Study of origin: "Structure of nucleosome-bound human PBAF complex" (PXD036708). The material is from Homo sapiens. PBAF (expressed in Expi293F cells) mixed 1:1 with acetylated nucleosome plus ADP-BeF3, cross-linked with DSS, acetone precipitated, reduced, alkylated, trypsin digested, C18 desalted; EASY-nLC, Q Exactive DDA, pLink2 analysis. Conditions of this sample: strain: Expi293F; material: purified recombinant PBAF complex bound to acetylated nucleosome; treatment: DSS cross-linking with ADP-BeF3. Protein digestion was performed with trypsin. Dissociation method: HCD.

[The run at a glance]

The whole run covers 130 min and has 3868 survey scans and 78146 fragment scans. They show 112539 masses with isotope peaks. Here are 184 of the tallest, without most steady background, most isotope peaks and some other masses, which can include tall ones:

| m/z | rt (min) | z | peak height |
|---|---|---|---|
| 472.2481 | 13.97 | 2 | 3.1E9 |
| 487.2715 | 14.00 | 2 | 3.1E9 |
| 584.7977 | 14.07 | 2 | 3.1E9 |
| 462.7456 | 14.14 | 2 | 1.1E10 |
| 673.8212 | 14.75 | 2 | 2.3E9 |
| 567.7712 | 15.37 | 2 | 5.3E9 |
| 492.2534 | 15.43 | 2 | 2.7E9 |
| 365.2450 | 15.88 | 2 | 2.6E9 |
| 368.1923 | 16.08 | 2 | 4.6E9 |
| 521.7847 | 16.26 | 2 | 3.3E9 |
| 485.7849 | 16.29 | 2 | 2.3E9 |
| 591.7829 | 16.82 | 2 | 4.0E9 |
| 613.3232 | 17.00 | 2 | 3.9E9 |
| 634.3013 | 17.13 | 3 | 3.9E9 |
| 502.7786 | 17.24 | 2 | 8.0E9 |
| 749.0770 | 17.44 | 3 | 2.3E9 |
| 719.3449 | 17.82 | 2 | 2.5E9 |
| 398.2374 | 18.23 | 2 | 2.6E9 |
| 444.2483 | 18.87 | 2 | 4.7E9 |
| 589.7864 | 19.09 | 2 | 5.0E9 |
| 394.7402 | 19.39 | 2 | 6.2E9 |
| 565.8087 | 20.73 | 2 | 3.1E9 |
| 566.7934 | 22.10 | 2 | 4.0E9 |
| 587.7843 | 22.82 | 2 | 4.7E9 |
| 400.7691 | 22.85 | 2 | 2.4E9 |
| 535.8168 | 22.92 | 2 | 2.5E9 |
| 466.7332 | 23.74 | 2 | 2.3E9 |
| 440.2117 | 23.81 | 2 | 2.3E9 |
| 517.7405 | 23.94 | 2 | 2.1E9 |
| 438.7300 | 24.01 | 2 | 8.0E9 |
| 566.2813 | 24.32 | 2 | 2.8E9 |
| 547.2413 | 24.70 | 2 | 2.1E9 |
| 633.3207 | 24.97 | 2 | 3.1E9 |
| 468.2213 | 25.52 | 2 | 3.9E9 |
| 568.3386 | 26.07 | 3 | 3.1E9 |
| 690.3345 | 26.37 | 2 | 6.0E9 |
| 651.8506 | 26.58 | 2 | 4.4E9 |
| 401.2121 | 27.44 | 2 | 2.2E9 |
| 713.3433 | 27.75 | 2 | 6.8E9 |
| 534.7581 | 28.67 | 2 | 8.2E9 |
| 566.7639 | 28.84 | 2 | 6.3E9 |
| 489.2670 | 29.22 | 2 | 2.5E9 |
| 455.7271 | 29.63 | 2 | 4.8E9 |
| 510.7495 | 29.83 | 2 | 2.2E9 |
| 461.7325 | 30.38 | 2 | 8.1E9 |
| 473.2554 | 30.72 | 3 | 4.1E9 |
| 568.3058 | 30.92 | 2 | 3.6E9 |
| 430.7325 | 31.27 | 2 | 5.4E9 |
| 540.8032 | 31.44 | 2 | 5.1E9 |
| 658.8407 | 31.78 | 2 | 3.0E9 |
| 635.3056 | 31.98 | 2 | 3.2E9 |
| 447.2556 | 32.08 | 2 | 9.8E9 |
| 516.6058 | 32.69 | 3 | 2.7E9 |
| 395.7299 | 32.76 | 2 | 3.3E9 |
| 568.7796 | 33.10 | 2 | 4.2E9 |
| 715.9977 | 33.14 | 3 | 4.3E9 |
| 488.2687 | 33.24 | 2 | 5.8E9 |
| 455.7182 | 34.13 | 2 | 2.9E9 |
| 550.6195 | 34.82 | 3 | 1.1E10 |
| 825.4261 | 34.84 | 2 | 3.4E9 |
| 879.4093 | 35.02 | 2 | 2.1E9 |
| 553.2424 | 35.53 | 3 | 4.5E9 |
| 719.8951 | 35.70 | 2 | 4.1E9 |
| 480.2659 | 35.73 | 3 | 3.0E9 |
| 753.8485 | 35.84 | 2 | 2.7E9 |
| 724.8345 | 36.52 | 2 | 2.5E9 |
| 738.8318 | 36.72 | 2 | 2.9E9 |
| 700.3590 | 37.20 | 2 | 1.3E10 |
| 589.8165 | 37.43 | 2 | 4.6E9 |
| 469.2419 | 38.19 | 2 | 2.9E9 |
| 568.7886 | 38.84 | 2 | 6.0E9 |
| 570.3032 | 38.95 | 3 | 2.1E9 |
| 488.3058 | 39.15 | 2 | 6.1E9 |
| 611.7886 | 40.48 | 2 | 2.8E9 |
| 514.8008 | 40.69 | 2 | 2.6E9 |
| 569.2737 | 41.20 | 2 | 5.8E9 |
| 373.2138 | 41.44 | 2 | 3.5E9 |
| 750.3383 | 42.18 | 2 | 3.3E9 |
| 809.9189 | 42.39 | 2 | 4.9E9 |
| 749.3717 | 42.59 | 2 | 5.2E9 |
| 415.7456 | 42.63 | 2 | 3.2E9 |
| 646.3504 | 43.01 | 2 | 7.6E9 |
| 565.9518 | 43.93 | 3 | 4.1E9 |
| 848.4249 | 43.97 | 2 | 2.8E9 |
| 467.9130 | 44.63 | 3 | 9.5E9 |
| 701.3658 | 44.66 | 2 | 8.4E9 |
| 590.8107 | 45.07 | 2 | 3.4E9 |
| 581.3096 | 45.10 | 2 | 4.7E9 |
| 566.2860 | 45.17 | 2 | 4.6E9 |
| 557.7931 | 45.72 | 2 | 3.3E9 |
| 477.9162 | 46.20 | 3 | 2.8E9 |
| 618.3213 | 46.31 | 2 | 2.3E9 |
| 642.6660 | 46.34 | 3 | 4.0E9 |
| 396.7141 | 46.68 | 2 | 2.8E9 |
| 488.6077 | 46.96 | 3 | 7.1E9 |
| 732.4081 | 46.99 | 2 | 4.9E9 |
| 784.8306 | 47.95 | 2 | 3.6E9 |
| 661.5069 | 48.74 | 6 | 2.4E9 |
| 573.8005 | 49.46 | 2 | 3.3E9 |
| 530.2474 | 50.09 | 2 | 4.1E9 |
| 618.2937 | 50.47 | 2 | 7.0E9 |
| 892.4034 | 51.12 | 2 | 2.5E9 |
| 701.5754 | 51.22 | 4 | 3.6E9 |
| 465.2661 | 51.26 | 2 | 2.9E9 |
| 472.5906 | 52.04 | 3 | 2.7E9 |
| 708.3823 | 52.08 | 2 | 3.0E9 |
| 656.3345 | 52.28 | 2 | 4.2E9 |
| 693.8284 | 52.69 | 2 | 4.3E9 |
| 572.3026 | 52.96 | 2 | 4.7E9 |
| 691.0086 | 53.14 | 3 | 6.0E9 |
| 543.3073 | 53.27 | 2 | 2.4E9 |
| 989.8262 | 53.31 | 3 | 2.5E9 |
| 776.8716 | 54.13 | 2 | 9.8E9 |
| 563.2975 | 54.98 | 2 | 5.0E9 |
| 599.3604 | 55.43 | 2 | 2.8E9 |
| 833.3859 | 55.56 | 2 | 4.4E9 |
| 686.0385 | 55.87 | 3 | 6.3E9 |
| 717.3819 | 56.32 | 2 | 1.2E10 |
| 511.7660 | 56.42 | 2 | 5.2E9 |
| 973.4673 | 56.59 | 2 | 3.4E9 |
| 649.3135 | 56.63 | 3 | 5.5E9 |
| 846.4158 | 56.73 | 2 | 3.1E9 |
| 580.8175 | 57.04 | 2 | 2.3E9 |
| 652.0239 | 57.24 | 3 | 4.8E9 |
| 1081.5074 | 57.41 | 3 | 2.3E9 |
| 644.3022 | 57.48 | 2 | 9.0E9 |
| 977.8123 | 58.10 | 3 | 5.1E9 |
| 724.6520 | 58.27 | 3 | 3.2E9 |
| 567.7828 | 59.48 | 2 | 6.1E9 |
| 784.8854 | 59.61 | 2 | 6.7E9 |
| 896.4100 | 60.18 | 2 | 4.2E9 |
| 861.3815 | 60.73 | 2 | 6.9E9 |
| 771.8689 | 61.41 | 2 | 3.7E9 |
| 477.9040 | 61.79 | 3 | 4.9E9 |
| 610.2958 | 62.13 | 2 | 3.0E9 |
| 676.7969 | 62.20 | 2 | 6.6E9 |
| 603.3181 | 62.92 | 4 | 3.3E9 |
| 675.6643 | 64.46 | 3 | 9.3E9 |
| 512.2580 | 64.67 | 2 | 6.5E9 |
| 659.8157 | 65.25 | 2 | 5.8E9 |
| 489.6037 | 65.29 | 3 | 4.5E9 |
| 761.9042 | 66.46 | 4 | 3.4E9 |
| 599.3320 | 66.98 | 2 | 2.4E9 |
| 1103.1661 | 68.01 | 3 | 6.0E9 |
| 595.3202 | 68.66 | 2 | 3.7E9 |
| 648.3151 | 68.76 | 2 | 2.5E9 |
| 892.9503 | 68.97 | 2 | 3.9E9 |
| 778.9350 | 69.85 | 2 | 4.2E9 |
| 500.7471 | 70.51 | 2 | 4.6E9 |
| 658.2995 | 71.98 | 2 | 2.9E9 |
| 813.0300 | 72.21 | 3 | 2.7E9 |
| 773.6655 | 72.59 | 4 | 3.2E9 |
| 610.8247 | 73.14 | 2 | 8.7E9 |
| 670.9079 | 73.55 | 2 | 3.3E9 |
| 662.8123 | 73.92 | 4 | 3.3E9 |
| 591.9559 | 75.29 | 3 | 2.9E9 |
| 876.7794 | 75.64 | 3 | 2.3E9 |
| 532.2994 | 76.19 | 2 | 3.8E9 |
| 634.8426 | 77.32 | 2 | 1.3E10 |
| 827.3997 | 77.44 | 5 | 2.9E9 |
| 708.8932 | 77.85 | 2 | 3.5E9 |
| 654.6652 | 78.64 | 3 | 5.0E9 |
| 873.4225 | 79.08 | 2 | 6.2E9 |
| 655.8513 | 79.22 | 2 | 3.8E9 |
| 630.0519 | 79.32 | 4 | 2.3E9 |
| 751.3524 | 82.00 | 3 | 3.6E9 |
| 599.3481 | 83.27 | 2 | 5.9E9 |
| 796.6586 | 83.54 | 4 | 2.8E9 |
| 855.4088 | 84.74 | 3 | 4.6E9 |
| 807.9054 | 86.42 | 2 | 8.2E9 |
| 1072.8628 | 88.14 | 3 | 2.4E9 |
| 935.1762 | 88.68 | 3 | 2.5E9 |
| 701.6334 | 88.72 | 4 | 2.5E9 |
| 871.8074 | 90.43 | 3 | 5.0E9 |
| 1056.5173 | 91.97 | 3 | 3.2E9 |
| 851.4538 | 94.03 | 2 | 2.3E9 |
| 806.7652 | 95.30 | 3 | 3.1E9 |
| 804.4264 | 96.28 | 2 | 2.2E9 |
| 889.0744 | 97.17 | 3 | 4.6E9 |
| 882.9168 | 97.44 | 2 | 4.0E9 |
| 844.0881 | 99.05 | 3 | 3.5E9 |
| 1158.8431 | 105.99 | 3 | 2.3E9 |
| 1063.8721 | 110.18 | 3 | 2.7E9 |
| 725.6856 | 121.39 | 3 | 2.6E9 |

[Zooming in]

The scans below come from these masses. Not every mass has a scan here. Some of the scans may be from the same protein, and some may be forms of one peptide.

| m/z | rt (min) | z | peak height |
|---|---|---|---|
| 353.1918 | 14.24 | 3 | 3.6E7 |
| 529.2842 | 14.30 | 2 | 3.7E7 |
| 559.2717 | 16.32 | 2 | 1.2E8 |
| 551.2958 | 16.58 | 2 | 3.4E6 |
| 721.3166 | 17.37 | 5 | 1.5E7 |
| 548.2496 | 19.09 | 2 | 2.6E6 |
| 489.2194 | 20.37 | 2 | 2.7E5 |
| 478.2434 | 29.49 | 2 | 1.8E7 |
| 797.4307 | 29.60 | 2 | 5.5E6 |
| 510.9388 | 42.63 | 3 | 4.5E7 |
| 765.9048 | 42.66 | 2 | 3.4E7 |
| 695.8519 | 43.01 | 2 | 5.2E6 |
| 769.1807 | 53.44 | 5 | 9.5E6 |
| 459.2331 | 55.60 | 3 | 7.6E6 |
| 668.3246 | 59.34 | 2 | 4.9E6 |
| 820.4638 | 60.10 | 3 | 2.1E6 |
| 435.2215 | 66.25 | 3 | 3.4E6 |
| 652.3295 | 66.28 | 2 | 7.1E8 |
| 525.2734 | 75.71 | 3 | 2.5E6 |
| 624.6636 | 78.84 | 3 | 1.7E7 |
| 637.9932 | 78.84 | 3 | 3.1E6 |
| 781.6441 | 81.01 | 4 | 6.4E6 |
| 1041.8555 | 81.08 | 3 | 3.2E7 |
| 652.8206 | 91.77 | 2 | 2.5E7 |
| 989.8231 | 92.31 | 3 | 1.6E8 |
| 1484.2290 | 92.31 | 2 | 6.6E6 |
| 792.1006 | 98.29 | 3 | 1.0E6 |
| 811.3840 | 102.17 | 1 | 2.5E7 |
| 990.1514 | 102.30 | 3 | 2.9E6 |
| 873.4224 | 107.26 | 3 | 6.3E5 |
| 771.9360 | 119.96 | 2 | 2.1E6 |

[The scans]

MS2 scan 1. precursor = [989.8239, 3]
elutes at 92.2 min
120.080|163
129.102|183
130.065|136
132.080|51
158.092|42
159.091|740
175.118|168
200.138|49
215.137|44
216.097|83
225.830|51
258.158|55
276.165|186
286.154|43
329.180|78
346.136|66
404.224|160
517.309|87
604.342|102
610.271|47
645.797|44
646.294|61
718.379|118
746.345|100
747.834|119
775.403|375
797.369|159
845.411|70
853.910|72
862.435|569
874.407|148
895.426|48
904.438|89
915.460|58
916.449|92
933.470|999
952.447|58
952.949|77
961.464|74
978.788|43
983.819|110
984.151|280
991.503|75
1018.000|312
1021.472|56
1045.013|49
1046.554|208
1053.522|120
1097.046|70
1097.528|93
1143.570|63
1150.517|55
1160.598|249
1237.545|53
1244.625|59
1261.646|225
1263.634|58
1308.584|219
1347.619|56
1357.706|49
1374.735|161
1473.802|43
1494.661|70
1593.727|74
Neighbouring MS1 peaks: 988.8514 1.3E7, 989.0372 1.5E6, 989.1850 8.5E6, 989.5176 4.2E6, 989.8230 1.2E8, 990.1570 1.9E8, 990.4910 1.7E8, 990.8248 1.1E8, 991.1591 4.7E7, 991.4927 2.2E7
Sequence: KENC[+57.0215]TLQFESAWVLTNIASGNSLQTR
How sure: almost certain
Alternative assignments: none found
Ion assignments: F immonium 120.080; y1-NH3 158.092; W immonium 159.091; y1 175.118; int(TL) 215.137; int(TN) 216.097; y2-H2O 258.158; y2 276.165; int(WV) 286.154; int(LTN) 329.180; int(SGNS) 346.136; y3 404.224; y4 517.309; y5 604.342; b10-H2O^2 610.271; b11-H2O^2 645.797; b11-H2O^2 13C 646.294; y6 718.379; b6 746.345; b12^2 747.834; y7 775.403; b13^2 797.369; y8-NH3 845.411; b14^2 853.910; y8 862.435; b7 874.407; b15-H2O^2 895.426; b15^2 904.438; y9-H2O 915.460; y9-NH3 916.449; y9 933.470; b16-H2O^2 952.447; b16-NH3^2 952.949; b16^2 961.464; p-H2O^3 983.819; p-NH3^3 984.151; b17^2 1018.000; b8 1021.472; y10 1046.554; b18^2 1053.522; y11-NH3 1143.570; b9 1150.517; y11 1160.598; b10 1237.545; y12-NH3 1244.625; y12 1261.646; b11 1308.584; y13-NH3 1357.706; y13 1374.735; y14 1473.802; b12 1494.661; b13 1593.727

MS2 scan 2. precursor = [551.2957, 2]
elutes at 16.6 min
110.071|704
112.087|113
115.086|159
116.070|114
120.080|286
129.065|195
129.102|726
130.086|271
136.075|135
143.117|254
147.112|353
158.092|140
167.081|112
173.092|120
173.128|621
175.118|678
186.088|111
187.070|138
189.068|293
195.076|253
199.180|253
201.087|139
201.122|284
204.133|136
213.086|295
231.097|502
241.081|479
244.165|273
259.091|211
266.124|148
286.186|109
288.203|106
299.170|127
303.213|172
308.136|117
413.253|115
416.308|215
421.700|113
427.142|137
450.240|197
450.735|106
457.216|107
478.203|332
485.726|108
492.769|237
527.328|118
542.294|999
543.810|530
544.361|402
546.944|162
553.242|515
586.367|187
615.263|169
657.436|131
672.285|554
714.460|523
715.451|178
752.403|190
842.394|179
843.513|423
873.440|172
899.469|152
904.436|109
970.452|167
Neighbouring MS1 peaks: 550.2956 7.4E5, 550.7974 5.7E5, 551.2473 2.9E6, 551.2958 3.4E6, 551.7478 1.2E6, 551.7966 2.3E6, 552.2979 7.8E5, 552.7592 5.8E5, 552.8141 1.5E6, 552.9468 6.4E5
Sequence: EEEGLQLRK
How sure: about even
Alternative assignments: EEEGIQLRK [about even]
Ion assignments under the best match: R-NH3 immonium 112.087; y1-H2O 129.102; y1-NH3 130.086; y1 147.112; a2 231.097; b2-H2O 241.081; b2 259.091; y2-NH3 286.186; int(GLQ) 299.170; y2 303.213; y7-H2O^2 413.253; b4-H2O 427.142; y4-NH3 527.328; p-H2O^2 542.294; y4 544.361; y5 657.436; y6 714.460; y7 843.513

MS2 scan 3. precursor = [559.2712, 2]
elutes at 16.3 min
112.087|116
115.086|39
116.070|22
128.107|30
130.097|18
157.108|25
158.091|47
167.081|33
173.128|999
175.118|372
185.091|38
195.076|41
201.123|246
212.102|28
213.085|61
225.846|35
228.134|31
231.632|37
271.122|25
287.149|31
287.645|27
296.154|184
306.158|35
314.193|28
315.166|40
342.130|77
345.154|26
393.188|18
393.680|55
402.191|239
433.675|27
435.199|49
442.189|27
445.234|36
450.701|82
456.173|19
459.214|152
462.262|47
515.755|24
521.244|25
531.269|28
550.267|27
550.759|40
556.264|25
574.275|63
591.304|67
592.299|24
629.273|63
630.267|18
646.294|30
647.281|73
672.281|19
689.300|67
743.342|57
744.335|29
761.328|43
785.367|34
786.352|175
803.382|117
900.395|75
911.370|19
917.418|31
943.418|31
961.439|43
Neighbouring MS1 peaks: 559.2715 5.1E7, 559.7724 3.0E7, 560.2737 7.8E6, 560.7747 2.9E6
Sequence: SLNPDEMRR
How sure: almost certain
Alternative assignments: none found
Ion assignments: R-NH3 immonium 112.087; y1-H2O 157.108; y1-NH3 158.091; a2 173.128; y1 175.118; int(PD-CO) 185.091; b2 201.123; int(NP) 212.102; int(PD) 213.085; int(LN) 228.134; y4-H2O^2 287.149; y4-NH3^2 287.645; y4^2 296.154; y2-NH3 314.193; b3 315.166; int(PDE) 342.130; y5-NH3^2 345.154; y6-H2O^2 393.188; y6-NH3^2 393.680; y6^2 402.191; y3-NH3 445.234; y7-NH3^2 450.701; int(NPDE) 456.173; y7^2 459.214; y3 462.262; y8^2 515.755; p-H2O^2 550.267; p-NH3^2 550.759; y4-NH3 574.275; y4 591.304; int(PDEMR) 629.273; y5-NH3 689.300; y6-H2O 785.367; y6-NH3 786.352; y6 803.382; y7-NH3 900.395; y7 917.418; b8 943.418

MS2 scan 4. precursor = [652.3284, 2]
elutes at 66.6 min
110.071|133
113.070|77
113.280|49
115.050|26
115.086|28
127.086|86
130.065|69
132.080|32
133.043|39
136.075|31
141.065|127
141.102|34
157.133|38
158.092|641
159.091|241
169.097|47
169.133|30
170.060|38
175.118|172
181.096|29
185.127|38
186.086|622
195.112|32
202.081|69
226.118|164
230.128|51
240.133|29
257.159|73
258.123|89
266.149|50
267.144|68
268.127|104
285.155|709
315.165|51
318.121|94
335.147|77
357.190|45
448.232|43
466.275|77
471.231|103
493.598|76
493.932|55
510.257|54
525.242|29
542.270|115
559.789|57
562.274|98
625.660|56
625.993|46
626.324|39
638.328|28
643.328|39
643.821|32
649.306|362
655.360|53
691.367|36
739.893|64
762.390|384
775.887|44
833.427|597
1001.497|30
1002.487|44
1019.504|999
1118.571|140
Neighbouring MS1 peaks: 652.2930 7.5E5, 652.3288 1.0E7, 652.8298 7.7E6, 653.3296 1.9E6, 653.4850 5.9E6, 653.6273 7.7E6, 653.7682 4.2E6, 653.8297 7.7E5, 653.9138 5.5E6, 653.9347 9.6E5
Sequence: NAVWALSNLC[+57.0215]R
How sure: almost certain
Alternative assignments: none found
Ion assignments: C(cam) immonium 133.043; int(AL-CO) 157.133; a2 158.092; W immonium 159.091; y1 175.118; int(AL) 185.127; b2 186.086; int(SN) 202.081; int(WA-CO) 230.128; a3 257.159; int(WA) 258.123; b3-H2O 267.144; b3-NH3 268.127; b3 285.155; int(LSN) 315.165; y2-NH3 318.121; y2 335.147; int(AVW) 357.190; y3 448.232; b4 471.231; y8^2 510.257; b5-NH3 525.242; b5 542.270; y9^2 559.789; y4 562.274; b6-NH3 638.328; p-H2O^2 643.328; p-NH3^2 643.821; y5 649.306; b6 655.360; y6 762.390; y7 833.427; y8-H2O 1001.497; y8-NH3 1002.487; y8 1019.504; y9 1118.571

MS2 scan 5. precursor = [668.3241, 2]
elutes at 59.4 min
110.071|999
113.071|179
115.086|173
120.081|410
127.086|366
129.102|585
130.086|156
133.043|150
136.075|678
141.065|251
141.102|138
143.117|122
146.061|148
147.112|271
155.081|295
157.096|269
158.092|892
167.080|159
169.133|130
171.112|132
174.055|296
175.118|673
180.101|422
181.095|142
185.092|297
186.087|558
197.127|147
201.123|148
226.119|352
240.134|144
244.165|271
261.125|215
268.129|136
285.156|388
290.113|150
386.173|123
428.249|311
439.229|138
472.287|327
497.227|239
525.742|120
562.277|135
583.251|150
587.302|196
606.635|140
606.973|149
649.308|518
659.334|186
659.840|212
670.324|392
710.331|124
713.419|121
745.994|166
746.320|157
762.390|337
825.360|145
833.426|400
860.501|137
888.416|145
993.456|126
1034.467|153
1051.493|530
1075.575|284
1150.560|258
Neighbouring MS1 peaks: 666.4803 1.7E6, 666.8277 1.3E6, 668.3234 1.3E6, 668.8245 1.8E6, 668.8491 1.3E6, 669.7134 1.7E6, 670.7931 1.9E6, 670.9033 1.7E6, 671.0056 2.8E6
Relative to scan 4, the neutral mass is about 31.99 Da heavier. The peaks in common include scan 4's b2, b3, y1, y4, y5, y6 and y7. Shifted by that mass: scan 4's y8 to 1051.493, y9 to 1150.560.
Sequence: NAVW[+31.9898]ALSNLC[+57.0215]R
How sure: highly likely
Alternative assignments: none found
Ion assignments: C(cam) immonium 133.043; a2 158.092; y1 175.118; b2 186.087; b3-NH3 268.129; b3 285.156; int(LSNL) 428.249; y4 562.277; y5 649.308; b6-NH3 670.324; y6 762.390; y7 833.426; b8 888.416; y8-NH3 1034.467; y8 1051.493; y9 1150.560

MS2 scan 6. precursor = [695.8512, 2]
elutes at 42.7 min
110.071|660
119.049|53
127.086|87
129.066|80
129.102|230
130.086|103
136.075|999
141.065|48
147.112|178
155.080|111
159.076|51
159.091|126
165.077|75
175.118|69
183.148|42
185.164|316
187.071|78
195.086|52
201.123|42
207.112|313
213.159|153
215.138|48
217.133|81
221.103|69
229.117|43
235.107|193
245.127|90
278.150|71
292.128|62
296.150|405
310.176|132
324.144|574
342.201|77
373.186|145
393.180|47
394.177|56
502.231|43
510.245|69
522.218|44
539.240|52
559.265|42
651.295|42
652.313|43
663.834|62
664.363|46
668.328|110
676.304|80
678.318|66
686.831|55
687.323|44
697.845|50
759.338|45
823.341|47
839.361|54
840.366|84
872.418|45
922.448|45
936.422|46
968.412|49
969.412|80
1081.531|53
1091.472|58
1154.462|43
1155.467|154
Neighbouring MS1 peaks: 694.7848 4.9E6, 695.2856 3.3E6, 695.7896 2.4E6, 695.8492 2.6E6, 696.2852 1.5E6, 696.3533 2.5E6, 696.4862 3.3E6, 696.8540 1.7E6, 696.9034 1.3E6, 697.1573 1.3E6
Sequence: LVELLM[+15.9949]HNDYK
How sure: almost certain
Alternative assignments: none found
Ion assignments: H immonium 110.071; y1-H2O 129.102; y1-NH3 130.086; Y immonium 136.075; y1 147.112; a2 185.164; b2 213.159; y2 310.176; b3 342.201; y4-NH3 522.218; y4 539.240; y5 676.304; y6-CH4SO 759.338; y6 823.341; y7-CH4SO 872.418; y7 936.422; b9 1081.531
Another precursor seems to contribute: YAGEEGM[+15.9949]IEDMK, charge 2, m/z 694.78; its peaks: b2 235.107; y2 278.150; b3 292.128; y3 393.180; y7 839.361; y10 1154.462

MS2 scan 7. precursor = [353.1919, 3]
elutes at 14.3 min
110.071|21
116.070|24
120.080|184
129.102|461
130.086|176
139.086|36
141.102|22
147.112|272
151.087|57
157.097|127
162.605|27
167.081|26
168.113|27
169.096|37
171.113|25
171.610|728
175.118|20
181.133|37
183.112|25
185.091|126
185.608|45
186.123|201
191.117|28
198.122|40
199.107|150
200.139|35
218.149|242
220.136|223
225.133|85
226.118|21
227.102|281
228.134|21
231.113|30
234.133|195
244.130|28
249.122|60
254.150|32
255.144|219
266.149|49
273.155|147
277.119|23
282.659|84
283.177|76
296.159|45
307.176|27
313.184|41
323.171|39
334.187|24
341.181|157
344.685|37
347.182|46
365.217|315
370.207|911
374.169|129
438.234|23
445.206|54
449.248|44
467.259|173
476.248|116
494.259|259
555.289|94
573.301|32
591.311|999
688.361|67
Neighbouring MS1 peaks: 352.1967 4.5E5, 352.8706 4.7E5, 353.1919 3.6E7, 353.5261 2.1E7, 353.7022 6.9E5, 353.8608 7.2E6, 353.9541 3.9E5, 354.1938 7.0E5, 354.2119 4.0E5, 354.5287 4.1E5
Sequence: GKSPPPEFAK
How sure: almost certain
Alternative assignments: none found
Ion assignments: F immonium 120.080; y1-H2O 129.102; y1-NH3 130.086; y1 147.112; int(SP-CO) 157.097; int(SP-H2O) 167.081; b2-H2O 168.113; b2-NH3 169.096; y3^2 183.112; int(SP) 185.091; b4^2 185.608; b2 186.123; int(PE-CO) 199.107; y2-H2O 200.139; y2 218.149; int(PE) 227.102; b5^2 234.133; int(EF-CO) 249.122; b3-H2O 255.144; b3 273.155; int(EF) 277.119; b6^2 282.659; y5^2 296.159; int(KSP) 313.184; y9^3 334.187; y6^2 344.685; b7^2 347.182; y3 365.217; b4 370.207; int(PEF) 374.169; int(PEFA) 445.206; b5-H2O 449.248; b5 467.259; y4-H2O 476.248; y4 494.259; y5-H2O 573.301; y5 591.311; y6 688.361

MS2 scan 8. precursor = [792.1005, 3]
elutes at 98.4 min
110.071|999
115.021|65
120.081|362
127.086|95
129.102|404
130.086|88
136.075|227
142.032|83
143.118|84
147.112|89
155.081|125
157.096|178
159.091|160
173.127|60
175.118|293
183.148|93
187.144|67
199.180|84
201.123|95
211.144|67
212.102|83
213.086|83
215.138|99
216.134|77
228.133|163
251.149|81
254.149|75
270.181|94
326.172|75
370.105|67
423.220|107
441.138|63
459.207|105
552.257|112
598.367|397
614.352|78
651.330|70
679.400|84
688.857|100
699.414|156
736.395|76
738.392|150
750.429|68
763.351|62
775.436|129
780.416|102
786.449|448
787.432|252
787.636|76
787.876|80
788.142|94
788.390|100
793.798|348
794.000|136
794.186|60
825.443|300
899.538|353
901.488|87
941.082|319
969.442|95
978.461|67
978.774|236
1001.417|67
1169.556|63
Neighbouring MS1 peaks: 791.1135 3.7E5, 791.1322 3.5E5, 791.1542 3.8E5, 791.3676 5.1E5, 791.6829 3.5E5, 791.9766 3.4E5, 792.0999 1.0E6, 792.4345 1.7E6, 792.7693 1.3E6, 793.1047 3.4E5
Sequence: [+43.0058]-LLSKEPNPPIDEVISTPGVVAR
How sure: less likely
Alternative assignments: none found
Ion assignments: a1 129.102; b1 157.096; y1 175.118; int(PGV) 254.149; b2 270.181; int(PID) 326.172; y6 598.367; b5 614.352; b12^2 688.857; y7 699.414; b13^2 738.392; y15^2 775.436; y8 786.449; b7 825.443; y9 899.538

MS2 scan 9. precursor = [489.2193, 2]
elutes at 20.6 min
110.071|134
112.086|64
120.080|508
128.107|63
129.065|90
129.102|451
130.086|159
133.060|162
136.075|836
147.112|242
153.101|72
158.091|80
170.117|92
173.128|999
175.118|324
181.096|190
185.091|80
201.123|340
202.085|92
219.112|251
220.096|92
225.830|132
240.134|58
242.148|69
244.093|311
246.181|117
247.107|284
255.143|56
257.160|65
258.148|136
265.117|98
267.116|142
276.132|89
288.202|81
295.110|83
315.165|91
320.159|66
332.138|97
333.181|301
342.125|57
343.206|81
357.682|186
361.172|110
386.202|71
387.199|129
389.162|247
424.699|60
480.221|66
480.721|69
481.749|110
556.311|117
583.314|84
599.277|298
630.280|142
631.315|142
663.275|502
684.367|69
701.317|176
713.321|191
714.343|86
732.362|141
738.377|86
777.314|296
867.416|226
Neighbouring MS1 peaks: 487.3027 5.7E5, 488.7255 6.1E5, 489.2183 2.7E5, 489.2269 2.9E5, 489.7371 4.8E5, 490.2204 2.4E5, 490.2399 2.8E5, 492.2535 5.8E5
Sequence: no reliable match

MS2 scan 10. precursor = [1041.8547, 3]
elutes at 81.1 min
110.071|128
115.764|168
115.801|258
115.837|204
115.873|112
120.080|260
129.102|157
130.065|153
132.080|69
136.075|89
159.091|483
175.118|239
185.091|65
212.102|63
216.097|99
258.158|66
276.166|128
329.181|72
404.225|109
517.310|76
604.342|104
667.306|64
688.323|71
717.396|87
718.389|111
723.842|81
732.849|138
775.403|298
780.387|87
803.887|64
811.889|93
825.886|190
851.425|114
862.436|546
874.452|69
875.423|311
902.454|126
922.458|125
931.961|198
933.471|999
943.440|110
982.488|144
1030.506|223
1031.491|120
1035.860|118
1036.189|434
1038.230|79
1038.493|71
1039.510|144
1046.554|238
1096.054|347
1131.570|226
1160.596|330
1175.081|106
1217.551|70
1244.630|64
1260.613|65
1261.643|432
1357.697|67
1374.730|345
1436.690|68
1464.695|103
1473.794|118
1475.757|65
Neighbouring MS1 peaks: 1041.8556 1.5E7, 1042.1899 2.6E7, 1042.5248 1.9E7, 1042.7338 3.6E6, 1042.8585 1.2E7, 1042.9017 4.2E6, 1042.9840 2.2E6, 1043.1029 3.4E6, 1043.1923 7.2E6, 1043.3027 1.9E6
Against scan 1, this peptide measures about 156.09 Da heavier. Shared peaks include scan 1's y7, y8, y9, y10, y11, y12, y13 and y14. Moved by the same mass, divided by the ion's charge: scan 1's b6 to 902.454 (b7 here), b7 to 1030.506 (b8 here), b11 to 1464.695 (b12 here), b12^2 to 825.886 (b13^2 here), b13^2 to 875.423 (b14^2 here).
Sequence: RKENC[+57.0215]TLQFESAWVLTNIASGNSLQTR
How sure: almost certain
Alternative assignments: none found
Ion assignments: F immonium 120.080; W immonium 159.091; y1 175.118; int(TN) 216.097; y2-H2O 258.158; y2 276.166; int(LTN) 329.181; y3 404.225; y4 517.310; y5 604.342; b5 688.323; y6 718.389; b12-H2O^2 723.842; b12^2 732.849; y7 775.403; b13^2 825.886; y8 862.436; a7 874.452; b14^2 875.423; b7 902.454; b15^2 931.961; y9 933.471; b16^2 982.488; b8 1030.506; p-H2O^3 1035.860; p-NH3^3 1036.189; b17^2 1039.510; y10 1046.554; b18^2 1096.054; b19^2 1131.570; y11 1160.596; b20^2 1175.081; y12-NH3 1244.630; b22^2 1260.613; y12 1261.643; y13-NH3 1357.697; y13 1374.730; a12 1436.690; b12 1464.695; y14 1473.794

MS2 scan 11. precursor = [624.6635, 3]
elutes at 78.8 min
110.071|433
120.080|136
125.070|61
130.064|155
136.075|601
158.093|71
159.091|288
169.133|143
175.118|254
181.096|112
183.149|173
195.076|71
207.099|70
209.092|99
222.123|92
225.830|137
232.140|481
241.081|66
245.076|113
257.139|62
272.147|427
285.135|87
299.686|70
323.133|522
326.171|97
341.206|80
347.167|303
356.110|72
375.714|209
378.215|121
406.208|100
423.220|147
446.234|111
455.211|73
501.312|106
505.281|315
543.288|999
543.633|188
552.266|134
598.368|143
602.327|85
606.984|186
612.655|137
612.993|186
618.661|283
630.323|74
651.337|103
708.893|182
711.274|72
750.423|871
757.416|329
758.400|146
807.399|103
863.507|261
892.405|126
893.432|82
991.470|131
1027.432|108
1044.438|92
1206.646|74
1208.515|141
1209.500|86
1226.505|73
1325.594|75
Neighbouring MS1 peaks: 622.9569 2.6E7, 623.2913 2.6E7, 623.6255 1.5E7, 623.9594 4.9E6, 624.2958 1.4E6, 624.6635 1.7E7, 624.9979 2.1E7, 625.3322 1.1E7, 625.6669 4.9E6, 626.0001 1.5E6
Sequence: unassigned

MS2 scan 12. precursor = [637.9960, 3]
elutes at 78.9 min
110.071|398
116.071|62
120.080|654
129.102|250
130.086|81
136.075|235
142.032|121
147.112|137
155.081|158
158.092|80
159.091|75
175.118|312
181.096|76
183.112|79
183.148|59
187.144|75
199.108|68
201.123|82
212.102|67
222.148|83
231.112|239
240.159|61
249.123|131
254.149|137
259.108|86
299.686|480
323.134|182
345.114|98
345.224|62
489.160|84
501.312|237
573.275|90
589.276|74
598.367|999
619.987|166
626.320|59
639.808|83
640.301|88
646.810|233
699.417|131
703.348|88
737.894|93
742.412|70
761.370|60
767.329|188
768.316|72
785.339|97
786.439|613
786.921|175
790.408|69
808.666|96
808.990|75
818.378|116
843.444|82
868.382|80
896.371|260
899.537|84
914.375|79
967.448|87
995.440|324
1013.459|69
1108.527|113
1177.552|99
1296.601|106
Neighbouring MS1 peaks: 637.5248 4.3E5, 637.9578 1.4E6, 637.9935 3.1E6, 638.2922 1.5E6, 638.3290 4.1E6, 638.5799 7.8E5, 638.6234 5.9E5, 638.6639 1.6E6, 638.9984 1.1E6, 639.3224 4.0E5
Sequence: EPNPPIDEVISTPGVVAR, carrying a sodium ion in place of a proton (+21.982 Da) at an undetermined site
How sure: highly likely
Alternative assignments: none found
Ion assignments: int(PG) 155.081; y1-NH3 158.092; y1 175.118; int(IS-H2O) 183.112; a2 199.108; int(IS) 201.123; int(PN) 212.102; int(PGV) 254.149; y6^2 299.686; b3-H2O 323.134; y3 345.224; y5 501.312; y6 598.367; y7 699.417; y14^2 737.894; b7-H2O 767.329; b7-NH3 768.316; b7 785.339; y8 786.439; y16^2 843.444; b8-H2O 896.371; y9 899.537; b8 914.375; b9-H2O 995.440; b9 1013.459; b10-H2O 1108.527; b12-H2O 1296.601

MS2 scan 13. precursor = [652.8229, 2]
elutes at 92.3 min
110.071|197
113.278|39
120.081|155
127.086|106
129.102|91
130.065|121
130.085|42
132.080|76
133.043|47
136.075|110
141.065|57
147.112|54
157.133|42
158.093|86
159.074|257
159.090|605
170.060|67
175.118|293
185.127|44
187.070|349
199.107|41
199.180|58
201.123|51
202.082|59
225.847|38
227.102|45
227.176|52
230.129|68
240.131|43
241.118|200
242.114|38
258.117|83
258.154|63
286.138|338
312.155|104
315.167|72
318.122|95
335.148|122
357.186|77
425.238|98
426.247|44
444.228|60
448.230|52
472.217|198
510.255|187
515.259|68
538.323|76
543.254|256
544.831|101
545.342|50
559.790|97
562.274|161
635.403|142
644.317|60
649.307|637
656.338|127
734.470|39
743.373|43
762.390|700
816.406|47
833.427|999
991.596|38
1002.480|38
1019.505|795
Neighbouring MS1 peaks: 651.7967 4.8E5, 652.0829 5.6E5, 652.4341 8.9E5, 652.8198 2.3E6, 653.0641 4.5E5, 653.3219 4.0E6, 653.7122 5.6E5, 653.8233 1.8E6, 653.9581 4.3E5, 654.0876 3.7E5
Compared with scan 4, the neutral mass is about 0.99 Da heavier. Recurring here: that scan's y3, y4, y5, y6, y7, y8, y8^2 and y9^2. Moved by the same mass: that scan's b2 to 187.070, b3 to 286.138, b4 to 472.217, b5 to 543.254, b6 to 656.338.
Sequence: N[+0.9840]AVWALSNLC[+57.0215]R
How sure: almost certain
Alternative assignments: none found
Ion assignments: C(cam) immonium 133.043; int(AL-CO) 157.133; y1-NH3 158.093; a2 159.074; W immonium 159.090; y1 175.118; int(AL) 185.127; b2 187.070; int(LS) 201.123; int(SN) 202.082; b3 286.138; int(LSN) 315.167; y2-NH3 318.122; y2 335.148; y3 448.230; b4 472.217; y8^2 510.255; a5 515.259; b5 543.254; y9^2 559.790; y4 562.274; y5 649.307; b6 656.338; b7 743.373; y6 762.390; y7-NH3 816.406; y7 833.427; y8-NH3 1002.480; y8 1019.505

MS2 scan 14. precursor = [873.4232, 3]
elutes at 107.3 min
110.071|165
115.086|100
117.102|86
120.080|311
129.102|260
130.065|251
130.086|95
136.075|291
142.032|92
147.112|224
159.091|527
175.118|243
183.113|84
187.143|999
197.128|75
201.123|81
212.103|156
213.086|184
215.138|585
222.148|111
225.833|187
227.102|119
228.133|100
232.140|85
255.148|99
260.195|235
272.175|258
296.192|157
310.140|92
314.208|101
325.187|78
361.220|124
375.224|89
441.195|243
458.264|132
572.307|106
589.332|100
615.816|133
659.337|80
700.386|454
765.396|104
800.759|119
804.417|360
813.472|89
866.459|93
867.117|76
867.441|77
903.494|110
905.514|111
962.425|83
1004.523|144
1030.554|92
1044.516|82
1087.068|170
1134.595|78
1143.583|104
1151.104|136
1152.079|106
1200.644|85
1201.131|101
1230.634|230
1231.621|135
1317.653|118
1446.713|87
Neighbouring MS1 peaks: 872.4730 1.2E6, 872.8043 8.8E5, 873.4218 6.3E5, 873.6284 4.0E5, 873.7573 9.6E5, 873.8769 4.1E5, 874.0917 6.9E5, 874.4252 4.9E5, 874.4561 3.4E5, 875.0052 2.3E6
Sequence: unassigned

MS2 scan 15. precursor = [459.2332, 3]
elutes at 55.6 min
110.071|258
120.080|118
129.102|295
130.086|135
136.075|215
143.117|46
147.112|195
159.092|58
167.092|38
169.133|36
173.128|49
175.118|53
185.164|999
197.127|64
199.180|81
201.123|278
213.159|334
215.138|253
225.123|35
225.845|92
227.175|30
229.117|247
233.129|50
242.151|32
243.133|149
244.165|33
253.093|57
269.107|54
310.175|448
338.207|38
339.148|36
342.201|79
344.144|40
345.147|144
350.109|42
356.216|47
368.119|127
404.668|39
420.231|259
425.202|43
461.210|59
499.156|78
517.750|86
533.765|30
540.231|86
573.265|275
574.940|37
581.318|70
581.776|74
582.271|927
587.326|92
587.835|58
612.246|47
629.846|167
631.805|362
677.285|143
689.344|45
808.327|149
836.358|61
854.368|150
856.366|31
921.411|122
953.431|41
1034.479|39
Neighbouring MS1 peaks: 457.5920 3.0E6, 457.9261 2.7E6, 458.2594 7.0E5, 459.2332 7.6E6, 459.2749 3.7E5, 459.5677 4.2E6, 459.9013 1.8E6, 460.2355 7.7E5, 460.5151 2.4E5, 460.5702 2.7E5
Against scan 6, the neutral mass is about 15.01 Da lighter. Shared peaks include that scan's b2, b3, y1 and y2. Shifted by that mass: that scan's y6 to 808.327, y7 to 921.411.
Sequence: LVELLMHN[+0.9840]DYK
How sure: almost certain
Alternative assignments: none found
Ion assignments: H immonium 110.071; y1-H2O 129.102; y1-NH3 130.086; Y immonium 136.075; y1 147.112; a2 185.164; int(LL-CO) 199.180; int(VE-CO) 201.123; b2 213.159; int(EL-CO) 215.138; int(EL-H2O) 225.123; int(LL) 227.175; int(VE) 229.117; int(EL) 243.133; int(HN[+0.9840]) 253.093; int(MH) 269.107; y2 310.175; int(ELL-H2O) 338.207; y5^2 339.148; b3 342.201; int(ELL) 356.216; int(HN[+0.9840]D) 368.119; y6^2 404.668; y3 425.202; y7^2 461.210; int(MHN[+0.9840]D) 499.156; y8^2 517.750; b9^2 533.765; y4 540.231; y9-H2O^2 573.265; y9^2 582.271; y10^2 631.805; y5 677.285; y6 808.327; y7 921.411

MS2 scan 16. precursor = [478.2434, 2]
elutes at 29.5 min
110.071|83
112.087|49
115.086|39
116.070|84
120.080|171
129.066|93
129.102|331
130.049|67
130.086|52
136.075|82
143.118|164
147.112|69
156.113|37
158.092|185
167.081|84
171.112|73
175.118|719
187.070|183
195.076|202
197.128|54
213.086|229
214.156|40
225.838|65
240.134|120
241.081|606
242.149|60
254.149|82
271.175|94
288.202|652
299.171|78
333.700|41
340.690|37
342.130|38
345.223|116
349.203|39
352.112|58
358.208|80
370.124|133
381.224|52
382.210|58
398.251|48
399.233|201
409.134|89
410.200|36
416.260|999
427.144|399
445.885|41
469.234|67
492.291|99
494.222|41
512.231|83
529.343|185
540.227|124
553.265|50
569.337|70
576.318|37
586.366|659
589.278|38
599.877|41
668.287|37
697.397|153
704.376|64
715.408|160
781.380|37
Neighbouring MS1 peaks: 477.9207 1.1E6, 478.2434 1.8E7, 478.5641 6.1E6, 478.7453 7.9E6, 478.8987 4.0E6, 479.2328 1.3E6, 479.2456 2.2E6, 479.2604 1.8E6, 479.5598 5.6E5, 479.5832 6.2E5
Sequence: EE[-18.0106]EGLQLR
How sure: less likely
Alternative assignments: EE[-18.0106]EGIQLR [less likely]; E[-18.0106]EEGLQLR [less likely]
Ion assignments under the best match: R-NH3 immonium 112.087; int(GL-CO) 143.118; y1-NH3 158.092; int(GL) 171.112; y1 175.118; int(EG) 187.070; a2 213.086; int(LQ-CO) 214.156; b2 241.081; int(LQ) 242.149; y2-NH3 271.175; y2 288.202; int(GLQ) 299.171; a3 342.130; y6-H2O^2 349.203; b3-H2O 352.112; y6^2 358.208; b3 370.124; y3-H2O 398.251; y3-NH3 399.233; b4-H2O 409.134; y3 416.260; b4 427.144; a5 512.231; y4 529.343; b5 540.227; y5-NH3 569.337; y5 586.366; b6 668.287; y6-H2O 697.397; y6 715.408

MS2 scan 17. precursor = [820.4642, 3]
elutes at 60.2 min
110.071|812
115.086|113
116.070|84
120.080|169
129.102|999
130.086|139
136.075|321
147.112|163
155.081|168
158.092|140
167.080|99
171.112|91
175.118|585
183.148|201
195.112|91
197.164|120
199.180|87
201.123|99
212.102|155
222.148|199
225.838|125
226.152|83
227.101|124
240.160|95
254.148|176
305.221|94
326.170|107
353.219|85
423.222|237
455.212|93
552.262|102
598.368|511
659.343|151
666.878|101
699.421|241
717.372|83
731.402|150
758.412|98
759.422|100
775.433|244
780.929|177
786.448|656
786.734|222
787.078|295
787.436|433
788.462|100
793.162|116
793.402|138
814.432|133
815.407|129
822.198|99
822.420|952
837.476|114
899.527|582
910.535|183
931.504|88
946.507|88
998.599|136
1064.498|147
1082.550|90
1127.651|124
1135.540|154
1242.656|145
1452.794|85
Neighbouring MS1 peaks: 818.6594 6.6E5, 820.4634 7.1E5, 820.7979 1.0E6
Relative to scan 12, this peptide measures about 547.40 Da heavier. Shared peaks include that scan's y1, y6, y7, y8 and y9.
Sequence: KLLSKEPNPPIDEVISTPGVVAR
How sure: highly likely
Alternative assignments: none found
Ion assignments: y1-NH3 158.092; y1 175.118; int(PGV) 254.148; int(PID) 326.170; int(PGVV) 353.219; int(PPID) 423.222; int(PIDE) 455.212; int(PPIDE) 552.262; y6 598.368; b12^2 666.878; y7 699.421; b13^2 731.402; y15^2 775.433; b14^2 780.929; y8 786.448; b15^2 837.476; y9 899.527; b8 910.535; b17^2 931.504; y10 998.599; y11 1127.651; y12 1242.656; y14 1452.794

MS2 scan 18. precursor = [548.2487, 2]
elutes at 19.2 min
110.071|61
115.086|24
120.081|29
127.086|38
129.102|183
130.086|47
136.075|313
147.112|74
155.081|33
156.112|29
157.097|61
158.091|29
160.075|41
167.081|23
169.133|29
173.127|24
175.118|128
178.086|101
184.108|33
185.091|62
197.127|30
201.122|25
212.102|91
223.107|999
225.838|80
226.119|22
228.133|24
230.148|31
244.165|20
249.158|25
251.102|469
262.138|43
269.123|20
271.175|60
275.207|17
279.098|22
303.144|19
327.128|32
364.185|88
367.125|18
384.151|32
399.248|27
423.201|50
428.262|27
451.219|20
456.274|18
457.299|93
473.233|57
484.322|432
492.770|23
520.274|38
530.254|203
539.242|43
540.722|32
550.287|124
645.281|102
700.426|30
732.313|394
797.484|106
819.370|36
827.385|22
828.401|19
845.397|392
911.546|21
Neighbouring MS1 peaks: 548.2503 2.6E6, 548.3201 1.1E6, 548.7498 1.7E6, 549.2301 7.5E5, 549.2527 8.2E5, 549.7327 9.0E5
Sequence: SYLSDGPNDK
How sure: almost certain
Alternative assignments: none found
Ion assignments: int(GP-CO) 127.086; y1-H2O 129.102; y1-NH3 130.086; Y immonium 136.075; y1 147.112; int(GP) 155.081; int(LS-CO) 173.127; int(PN-CO) 184.108; int(LS) 201.122; int(PN) 212.102; a2 223.107; b2 251.102; y2 262.138; int(GPN) 269.123; int(PND) 327.128; b3 364.185; int(DGPN) 384.151; y8^2 423.201; b4 451.219; y4 473.233; y5 530.254; p-H2O^2 539.242; y6 645.281; y7 732.313; y8-H2O 827.385; y8 845.397

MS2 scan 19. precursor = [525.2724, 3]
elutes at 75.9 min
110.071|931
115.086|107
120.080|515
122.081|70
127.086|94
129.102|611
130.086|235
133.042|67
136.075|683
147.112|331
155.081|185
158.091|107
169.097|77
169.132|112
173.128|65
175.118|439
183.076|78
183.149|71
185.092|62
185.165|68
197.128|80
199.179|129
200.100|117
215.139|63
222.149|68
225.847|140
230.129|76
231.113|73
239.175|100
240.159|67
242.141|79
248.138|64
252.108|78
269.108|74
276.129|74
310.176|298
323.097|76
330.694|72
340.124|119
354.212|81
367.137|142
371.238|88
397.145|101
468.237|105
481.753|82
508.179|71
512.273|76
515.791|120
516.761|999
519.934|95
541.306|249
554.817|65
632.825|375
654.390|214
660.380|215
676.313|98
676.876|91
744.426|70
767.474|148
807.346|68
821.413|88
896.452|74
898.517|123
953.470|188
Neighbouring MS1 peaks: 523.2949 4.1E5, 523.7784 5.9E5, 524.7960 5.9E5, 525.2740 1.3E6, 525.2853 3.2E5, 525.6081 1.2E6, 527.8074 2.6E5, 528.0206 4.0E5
Against scan 15, the neutral mass is about 198.12 Da heavier. The peaks in common include that scan's y1 and y2. Shifted by that mass, divided by the ion's charge: that scan's b9^2 to 632.825 (b10^2 here).
Sequence: [+43.0058]-RLVELLMHNDYK
How sure: more likely than not
Alternative assignments: none found
Ion assignments: H immonium 110.071; y1-H2O 129.102; y1-NH3 130.086; Y immonium 136.075; y1 147.112; y2 310.176; int(HND) 367.137; b4 541.306; b10^2 632.825; b5 654.390; b6 767.474; y6 807.346; b7 898.517

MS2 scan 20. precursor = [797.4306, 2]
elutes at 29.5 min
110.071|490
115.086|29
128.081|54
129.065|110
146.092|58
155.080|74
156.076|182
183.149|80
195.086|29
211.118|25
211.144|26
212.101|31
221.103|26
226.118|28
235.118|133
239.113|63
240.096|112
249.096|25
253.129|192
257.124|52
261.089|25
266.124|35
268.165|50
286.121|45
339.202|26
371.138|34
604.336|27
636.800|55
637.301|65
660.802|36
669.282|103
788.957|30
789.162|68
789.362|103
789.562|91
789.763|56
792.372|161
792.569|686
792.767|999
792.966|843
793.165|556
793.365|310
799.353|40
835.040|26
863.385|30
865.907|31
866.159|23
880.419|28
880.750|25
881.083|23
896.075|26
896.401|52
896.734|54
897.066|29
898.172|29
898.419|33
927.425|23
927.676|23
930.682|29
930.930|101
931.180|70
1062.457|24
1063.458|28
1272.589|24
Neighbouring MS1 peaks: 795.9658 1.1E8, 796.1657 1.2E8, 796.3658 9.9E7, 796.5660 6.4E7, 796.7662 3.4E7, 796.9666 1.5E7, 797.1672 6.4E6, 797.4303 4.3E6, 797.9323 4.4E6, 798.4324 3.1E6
Sequence: none found

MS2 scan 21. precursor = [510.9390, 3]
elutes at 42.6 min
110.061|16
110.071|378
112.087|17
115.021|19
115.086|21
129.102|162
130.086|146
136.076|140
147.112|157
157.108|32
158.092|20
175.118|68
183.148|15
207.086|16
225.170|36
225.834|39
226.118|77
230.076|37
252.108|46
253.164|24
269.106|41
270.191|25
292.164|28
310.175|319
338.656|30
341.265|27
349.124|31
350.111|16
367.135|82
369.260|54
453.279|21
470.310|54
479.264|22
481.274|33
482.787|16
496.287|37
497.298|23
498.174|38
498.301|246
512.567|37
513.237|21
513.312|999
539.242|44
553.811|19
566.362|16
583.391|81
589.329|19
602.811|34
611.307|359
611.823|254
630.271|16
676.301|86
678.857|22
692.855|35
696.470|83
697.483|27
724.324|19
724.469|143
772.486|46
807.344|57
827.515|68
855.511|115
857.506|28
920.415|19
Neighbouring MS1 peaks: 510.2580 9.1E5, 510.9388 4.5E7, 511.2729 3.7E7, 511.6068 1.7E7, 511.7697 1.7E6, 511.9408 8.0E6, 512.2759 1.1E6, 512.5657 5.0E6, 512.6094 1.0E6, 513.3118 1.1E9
Compared with scan 6, the neutral mass is about 140.11 Da heavier. Recurring here: that scan's y1, y2, y4 and y5.
Sequence: RLVELLMHNDYK
How sure: almost certain
Alternative assignments: none found
Ion assignments: H immonium 110.071; R-NH3 immonium 112.087; y1-H2O 129.102; y1-NH3 130.086; Y immonium 136.076; y1 147.112; int(ND) 230.076; int(HN) 252.108; b2-NH3 253.164; int(MH) 269.106; b2 270.191; y2-H2O 292.164; y2 310.175; y5^2 338.656; a3 341.265; int(HND) 367.135; b3 369.260; a4 470.310; b4-NH3 481.274; int(MHND) 498.174; b4 498.301; y4 539.242; b9^2 553.811; b10-NH3^2 602.811; y5 676.301; y11-H2O^2 678.857; b11^2 692.855; a6 696.470; b6 724.469; y6 807.344; a7 827.515; b7 855.511; y7 920.415

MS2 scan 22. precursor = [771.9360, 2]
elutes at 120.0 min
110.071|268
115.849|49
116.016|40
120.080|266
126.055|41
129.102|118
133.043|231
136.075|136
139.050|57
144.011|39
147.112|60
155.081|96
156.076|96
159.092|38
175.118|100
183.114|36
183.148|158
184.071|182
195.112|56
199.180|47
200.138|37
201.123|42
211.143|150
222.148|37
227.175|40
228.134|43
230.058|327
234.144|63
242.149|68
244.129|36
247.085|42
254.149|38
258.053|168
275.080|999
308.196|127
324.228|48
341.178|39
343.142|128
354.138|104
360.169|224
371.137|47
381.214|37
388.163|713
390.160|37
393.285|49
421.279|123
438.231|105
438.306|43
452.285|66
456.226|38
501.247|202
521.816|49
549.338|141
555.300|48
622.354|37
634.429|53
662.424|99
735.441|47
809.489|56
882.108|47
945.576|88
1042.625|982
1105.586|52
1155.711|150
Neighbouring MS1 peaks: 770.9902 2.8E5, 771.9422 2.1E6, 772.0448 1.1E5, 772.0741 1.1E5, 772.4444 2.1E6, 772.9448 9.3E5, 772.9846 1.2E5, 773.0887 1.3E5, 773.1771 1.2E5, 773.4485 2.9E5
Sequence: C[+57.0215]NILPPLLQLFSK
How sure: almost certain
Alternative assignments: none found
Ion assignments: F immonium 120.080; y1-H2O 129.102; a1 133.043; y1 147.112; int(LP-CO) 183.148; int(PP) 195.112; int(IL-CO) 199.180; int(NI-CO) 200.138; int(LP) 211.143; int(IL) 227.175; int(NI) 228.134; y2 234.144; int(LQ) 242.149; a2 247.085; b2-NH3 258.053; b2 275.080; int(LPP) 308.196; int(ILP) 324.228; a3 360.169; b3-NH3 371.137; y3 381.214; b3 388.163; int(ILPP) 421.279; int(PLLQ) 452.285; b4 501.247; y9^2 521.816; int(PPLLQ) 549.338; y5 622.354; int(PPLLQL) 662.424; y6 735.441; y8 945.576; y9 1042.625; y10 1155.711

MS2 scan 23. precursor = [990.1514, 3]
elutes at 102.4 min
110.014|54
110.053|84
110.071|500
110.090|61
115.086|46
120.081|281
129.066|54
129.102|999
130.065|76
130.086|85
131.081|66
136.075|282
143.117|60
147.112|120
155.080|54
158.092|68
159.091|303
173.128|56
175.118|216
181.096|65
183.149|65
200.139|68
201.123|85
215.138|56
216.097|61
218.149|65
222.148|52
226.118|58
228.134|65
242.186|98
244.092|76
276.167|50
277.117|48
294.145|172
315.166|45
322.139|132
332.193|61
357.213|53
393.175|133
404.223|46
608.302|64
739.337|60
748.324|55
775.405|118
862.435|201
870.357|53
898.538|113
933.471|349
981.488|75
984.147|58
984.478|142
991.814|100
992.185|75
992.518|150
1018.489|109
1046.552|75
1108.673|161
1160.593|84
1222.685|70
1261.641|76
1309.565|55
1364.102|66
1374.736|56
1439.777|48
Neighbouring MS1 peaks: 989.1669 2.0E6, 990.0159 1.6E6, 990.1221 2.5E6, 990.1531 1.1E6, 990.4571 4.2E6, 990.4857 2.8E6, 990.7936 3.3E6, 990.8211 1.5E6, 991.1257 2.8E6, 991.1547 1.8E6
Compared with scan 1, the neutral mass is about 0.98 Da heavier. Shared peaks include that scan's y3, y7, y8, y9, y10, y11, y12 and y13. Moved by the same mass, divided by the ion's charge: that scan's b11 to 1309.565, b12^2 to 748.324, b17^2 to 1018.489.
Sequence: KEN[+0.9840]C[+57.0215]TLQFESAWVLTNIASGNSLQTR
How sure: more likely than not
Alternative assignments: KENC[+57.0215]TLQ[+0.9840]FESAWVLTNIASGNSLQTR [less likely]
Ion assignments under the best match: F immonium 120.081; y1-NH3 158.092; W immonium 159.091; y1 175.118; int(ASG) 216.097; y2 276.167; int(NSL) 315.166; y3 404.223; b12^2 748.324; y7 775.405; y8 862.435; y9 933.471; p-H2O^3 984.147; p-NH3^3 984.478; b17^2 1018.489; y10 1046.552; y11 1160.593; y12 1261.641; b11 1309.565; y13 1374.736

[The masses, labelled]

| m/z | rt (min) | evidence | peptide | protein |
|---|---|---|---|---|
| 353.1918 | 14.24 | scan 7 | GKSPPPEFAK | KPNA1 |
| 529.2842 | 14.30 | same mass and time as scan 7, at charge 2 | GKSPPPEFAK | KPNA1 |
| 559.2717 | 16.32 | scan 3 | SLNPDEMRR | KPNA1 |
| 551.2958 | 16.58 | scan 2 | EEEGLQLRK (I or L uncertain) | KPNA1 (or a close relative) |
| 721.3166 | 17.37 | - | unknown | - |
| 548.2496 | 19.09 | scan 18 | SYLSDGPNDK | KPNA1 (or a close relative) |
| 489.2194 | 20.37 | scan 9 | unknown | - |
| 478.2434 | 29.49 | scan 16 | EE[-18.0106]EGLQLR (site uncertain) | KPNA1 (or a close relative) |
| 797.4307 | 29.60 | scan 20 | unknown | - |
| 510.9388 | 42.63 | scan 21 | RLVELLMHNDYK | KPNA1 (or a close relative) |
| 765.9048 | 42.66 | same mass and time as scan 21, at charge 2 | RLVELLMHNDYK | KPNA1 (or a close relative) |
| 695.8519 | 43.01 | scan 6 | LVELLM[+15.9949]HNDYK | KPNA1 (or a close relative) |
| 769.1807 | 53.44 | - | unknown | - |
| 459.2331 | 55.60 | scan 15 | LVELLMHN[+0.9840]DYK | KPNA1 (or a close relative) |
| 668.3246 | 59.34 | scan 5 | NAVW[+31.9898]ALSNLC[+57.0215]R | KPNA1 (or a close relative) |
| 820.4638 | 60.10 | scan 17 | KLLSKEPNPPIDEVISTPGVVAR | KPNA1 |
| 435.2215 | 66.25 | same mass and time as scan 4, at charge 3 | NAVWALSNLC[+57.0215]R | KPNA1 (or a close relative) |
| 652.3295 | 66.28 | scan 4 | NAVWALSNLC[+57.0215]R | KPNA1 (or a close relative) |
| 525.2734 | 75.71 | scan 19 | [+43.0058]-RLVELLMHNDYK (uncertain) | KPNA1 (or a close relative), if the peptide is right |
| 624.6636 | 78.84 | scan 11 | unknown | - |
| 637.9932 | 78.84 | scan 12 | EPNPPIDEVISTPGVVAR and a sodium ion in place of a proton (+21.982 Da), position not fixed by the fragments | KPNA1 |
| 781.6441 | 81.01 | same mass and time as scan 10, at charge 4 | RKENC[+57.0215]TLQFESAWVLTNIASGNSLQTR | KPNA1 |
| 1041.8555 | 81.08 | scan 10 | RKENC[+57.0215]TLQFESAWVLTNIASGNSLQTR | KPNA1 |
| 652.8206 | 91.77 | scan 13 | N[+0.9840]AVWALSNLC[+57.0215]R | KPNA1 (or a close relative) |
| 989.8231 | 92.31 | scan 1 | KENC[+57.0215]TLQFESAWVLTNIASGNSLQTR | KPNA1 |
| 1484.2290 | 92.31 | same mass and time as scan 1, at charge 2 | KENC[+57.0215]TLQFESAWVLTNIASGNSLQTR | KPNA1 |
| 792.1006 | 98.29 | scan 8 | [+43.0058]-LLSKEPNPPIDEVISTPGVVAR (only a guess) | KPNA1, if the peptide is right |
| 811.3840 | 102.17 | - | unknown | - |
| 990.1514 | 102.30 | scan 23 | KEN[+0.9840]C[+57.0215]TLQFESAWVLTNIASGNSLQTR (uncertain) | KPNA1, if the peptide is right |
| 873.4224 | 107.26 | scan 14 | unknown | - |
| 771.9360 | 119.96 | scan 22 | C[+57.0215]NILPPLLQLFSK | KPNA1 |

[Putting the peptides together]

- Scans 1, 2, 3, 4, 5, 6, 7, 10, 12, 13, 15, 16, 17, 18, 21 and 22: 13 peptides of Importin subunit alpha-5 (KPNA1, P52294). These scans cover residues 18-26, 29-37, 108-130, 137-163, 210-222, 231-251, 279-288 and 300-311 of its 538 residues. 6 of the peptides could also come from a close relative. Scans 8, 19 and 23 may belong here too.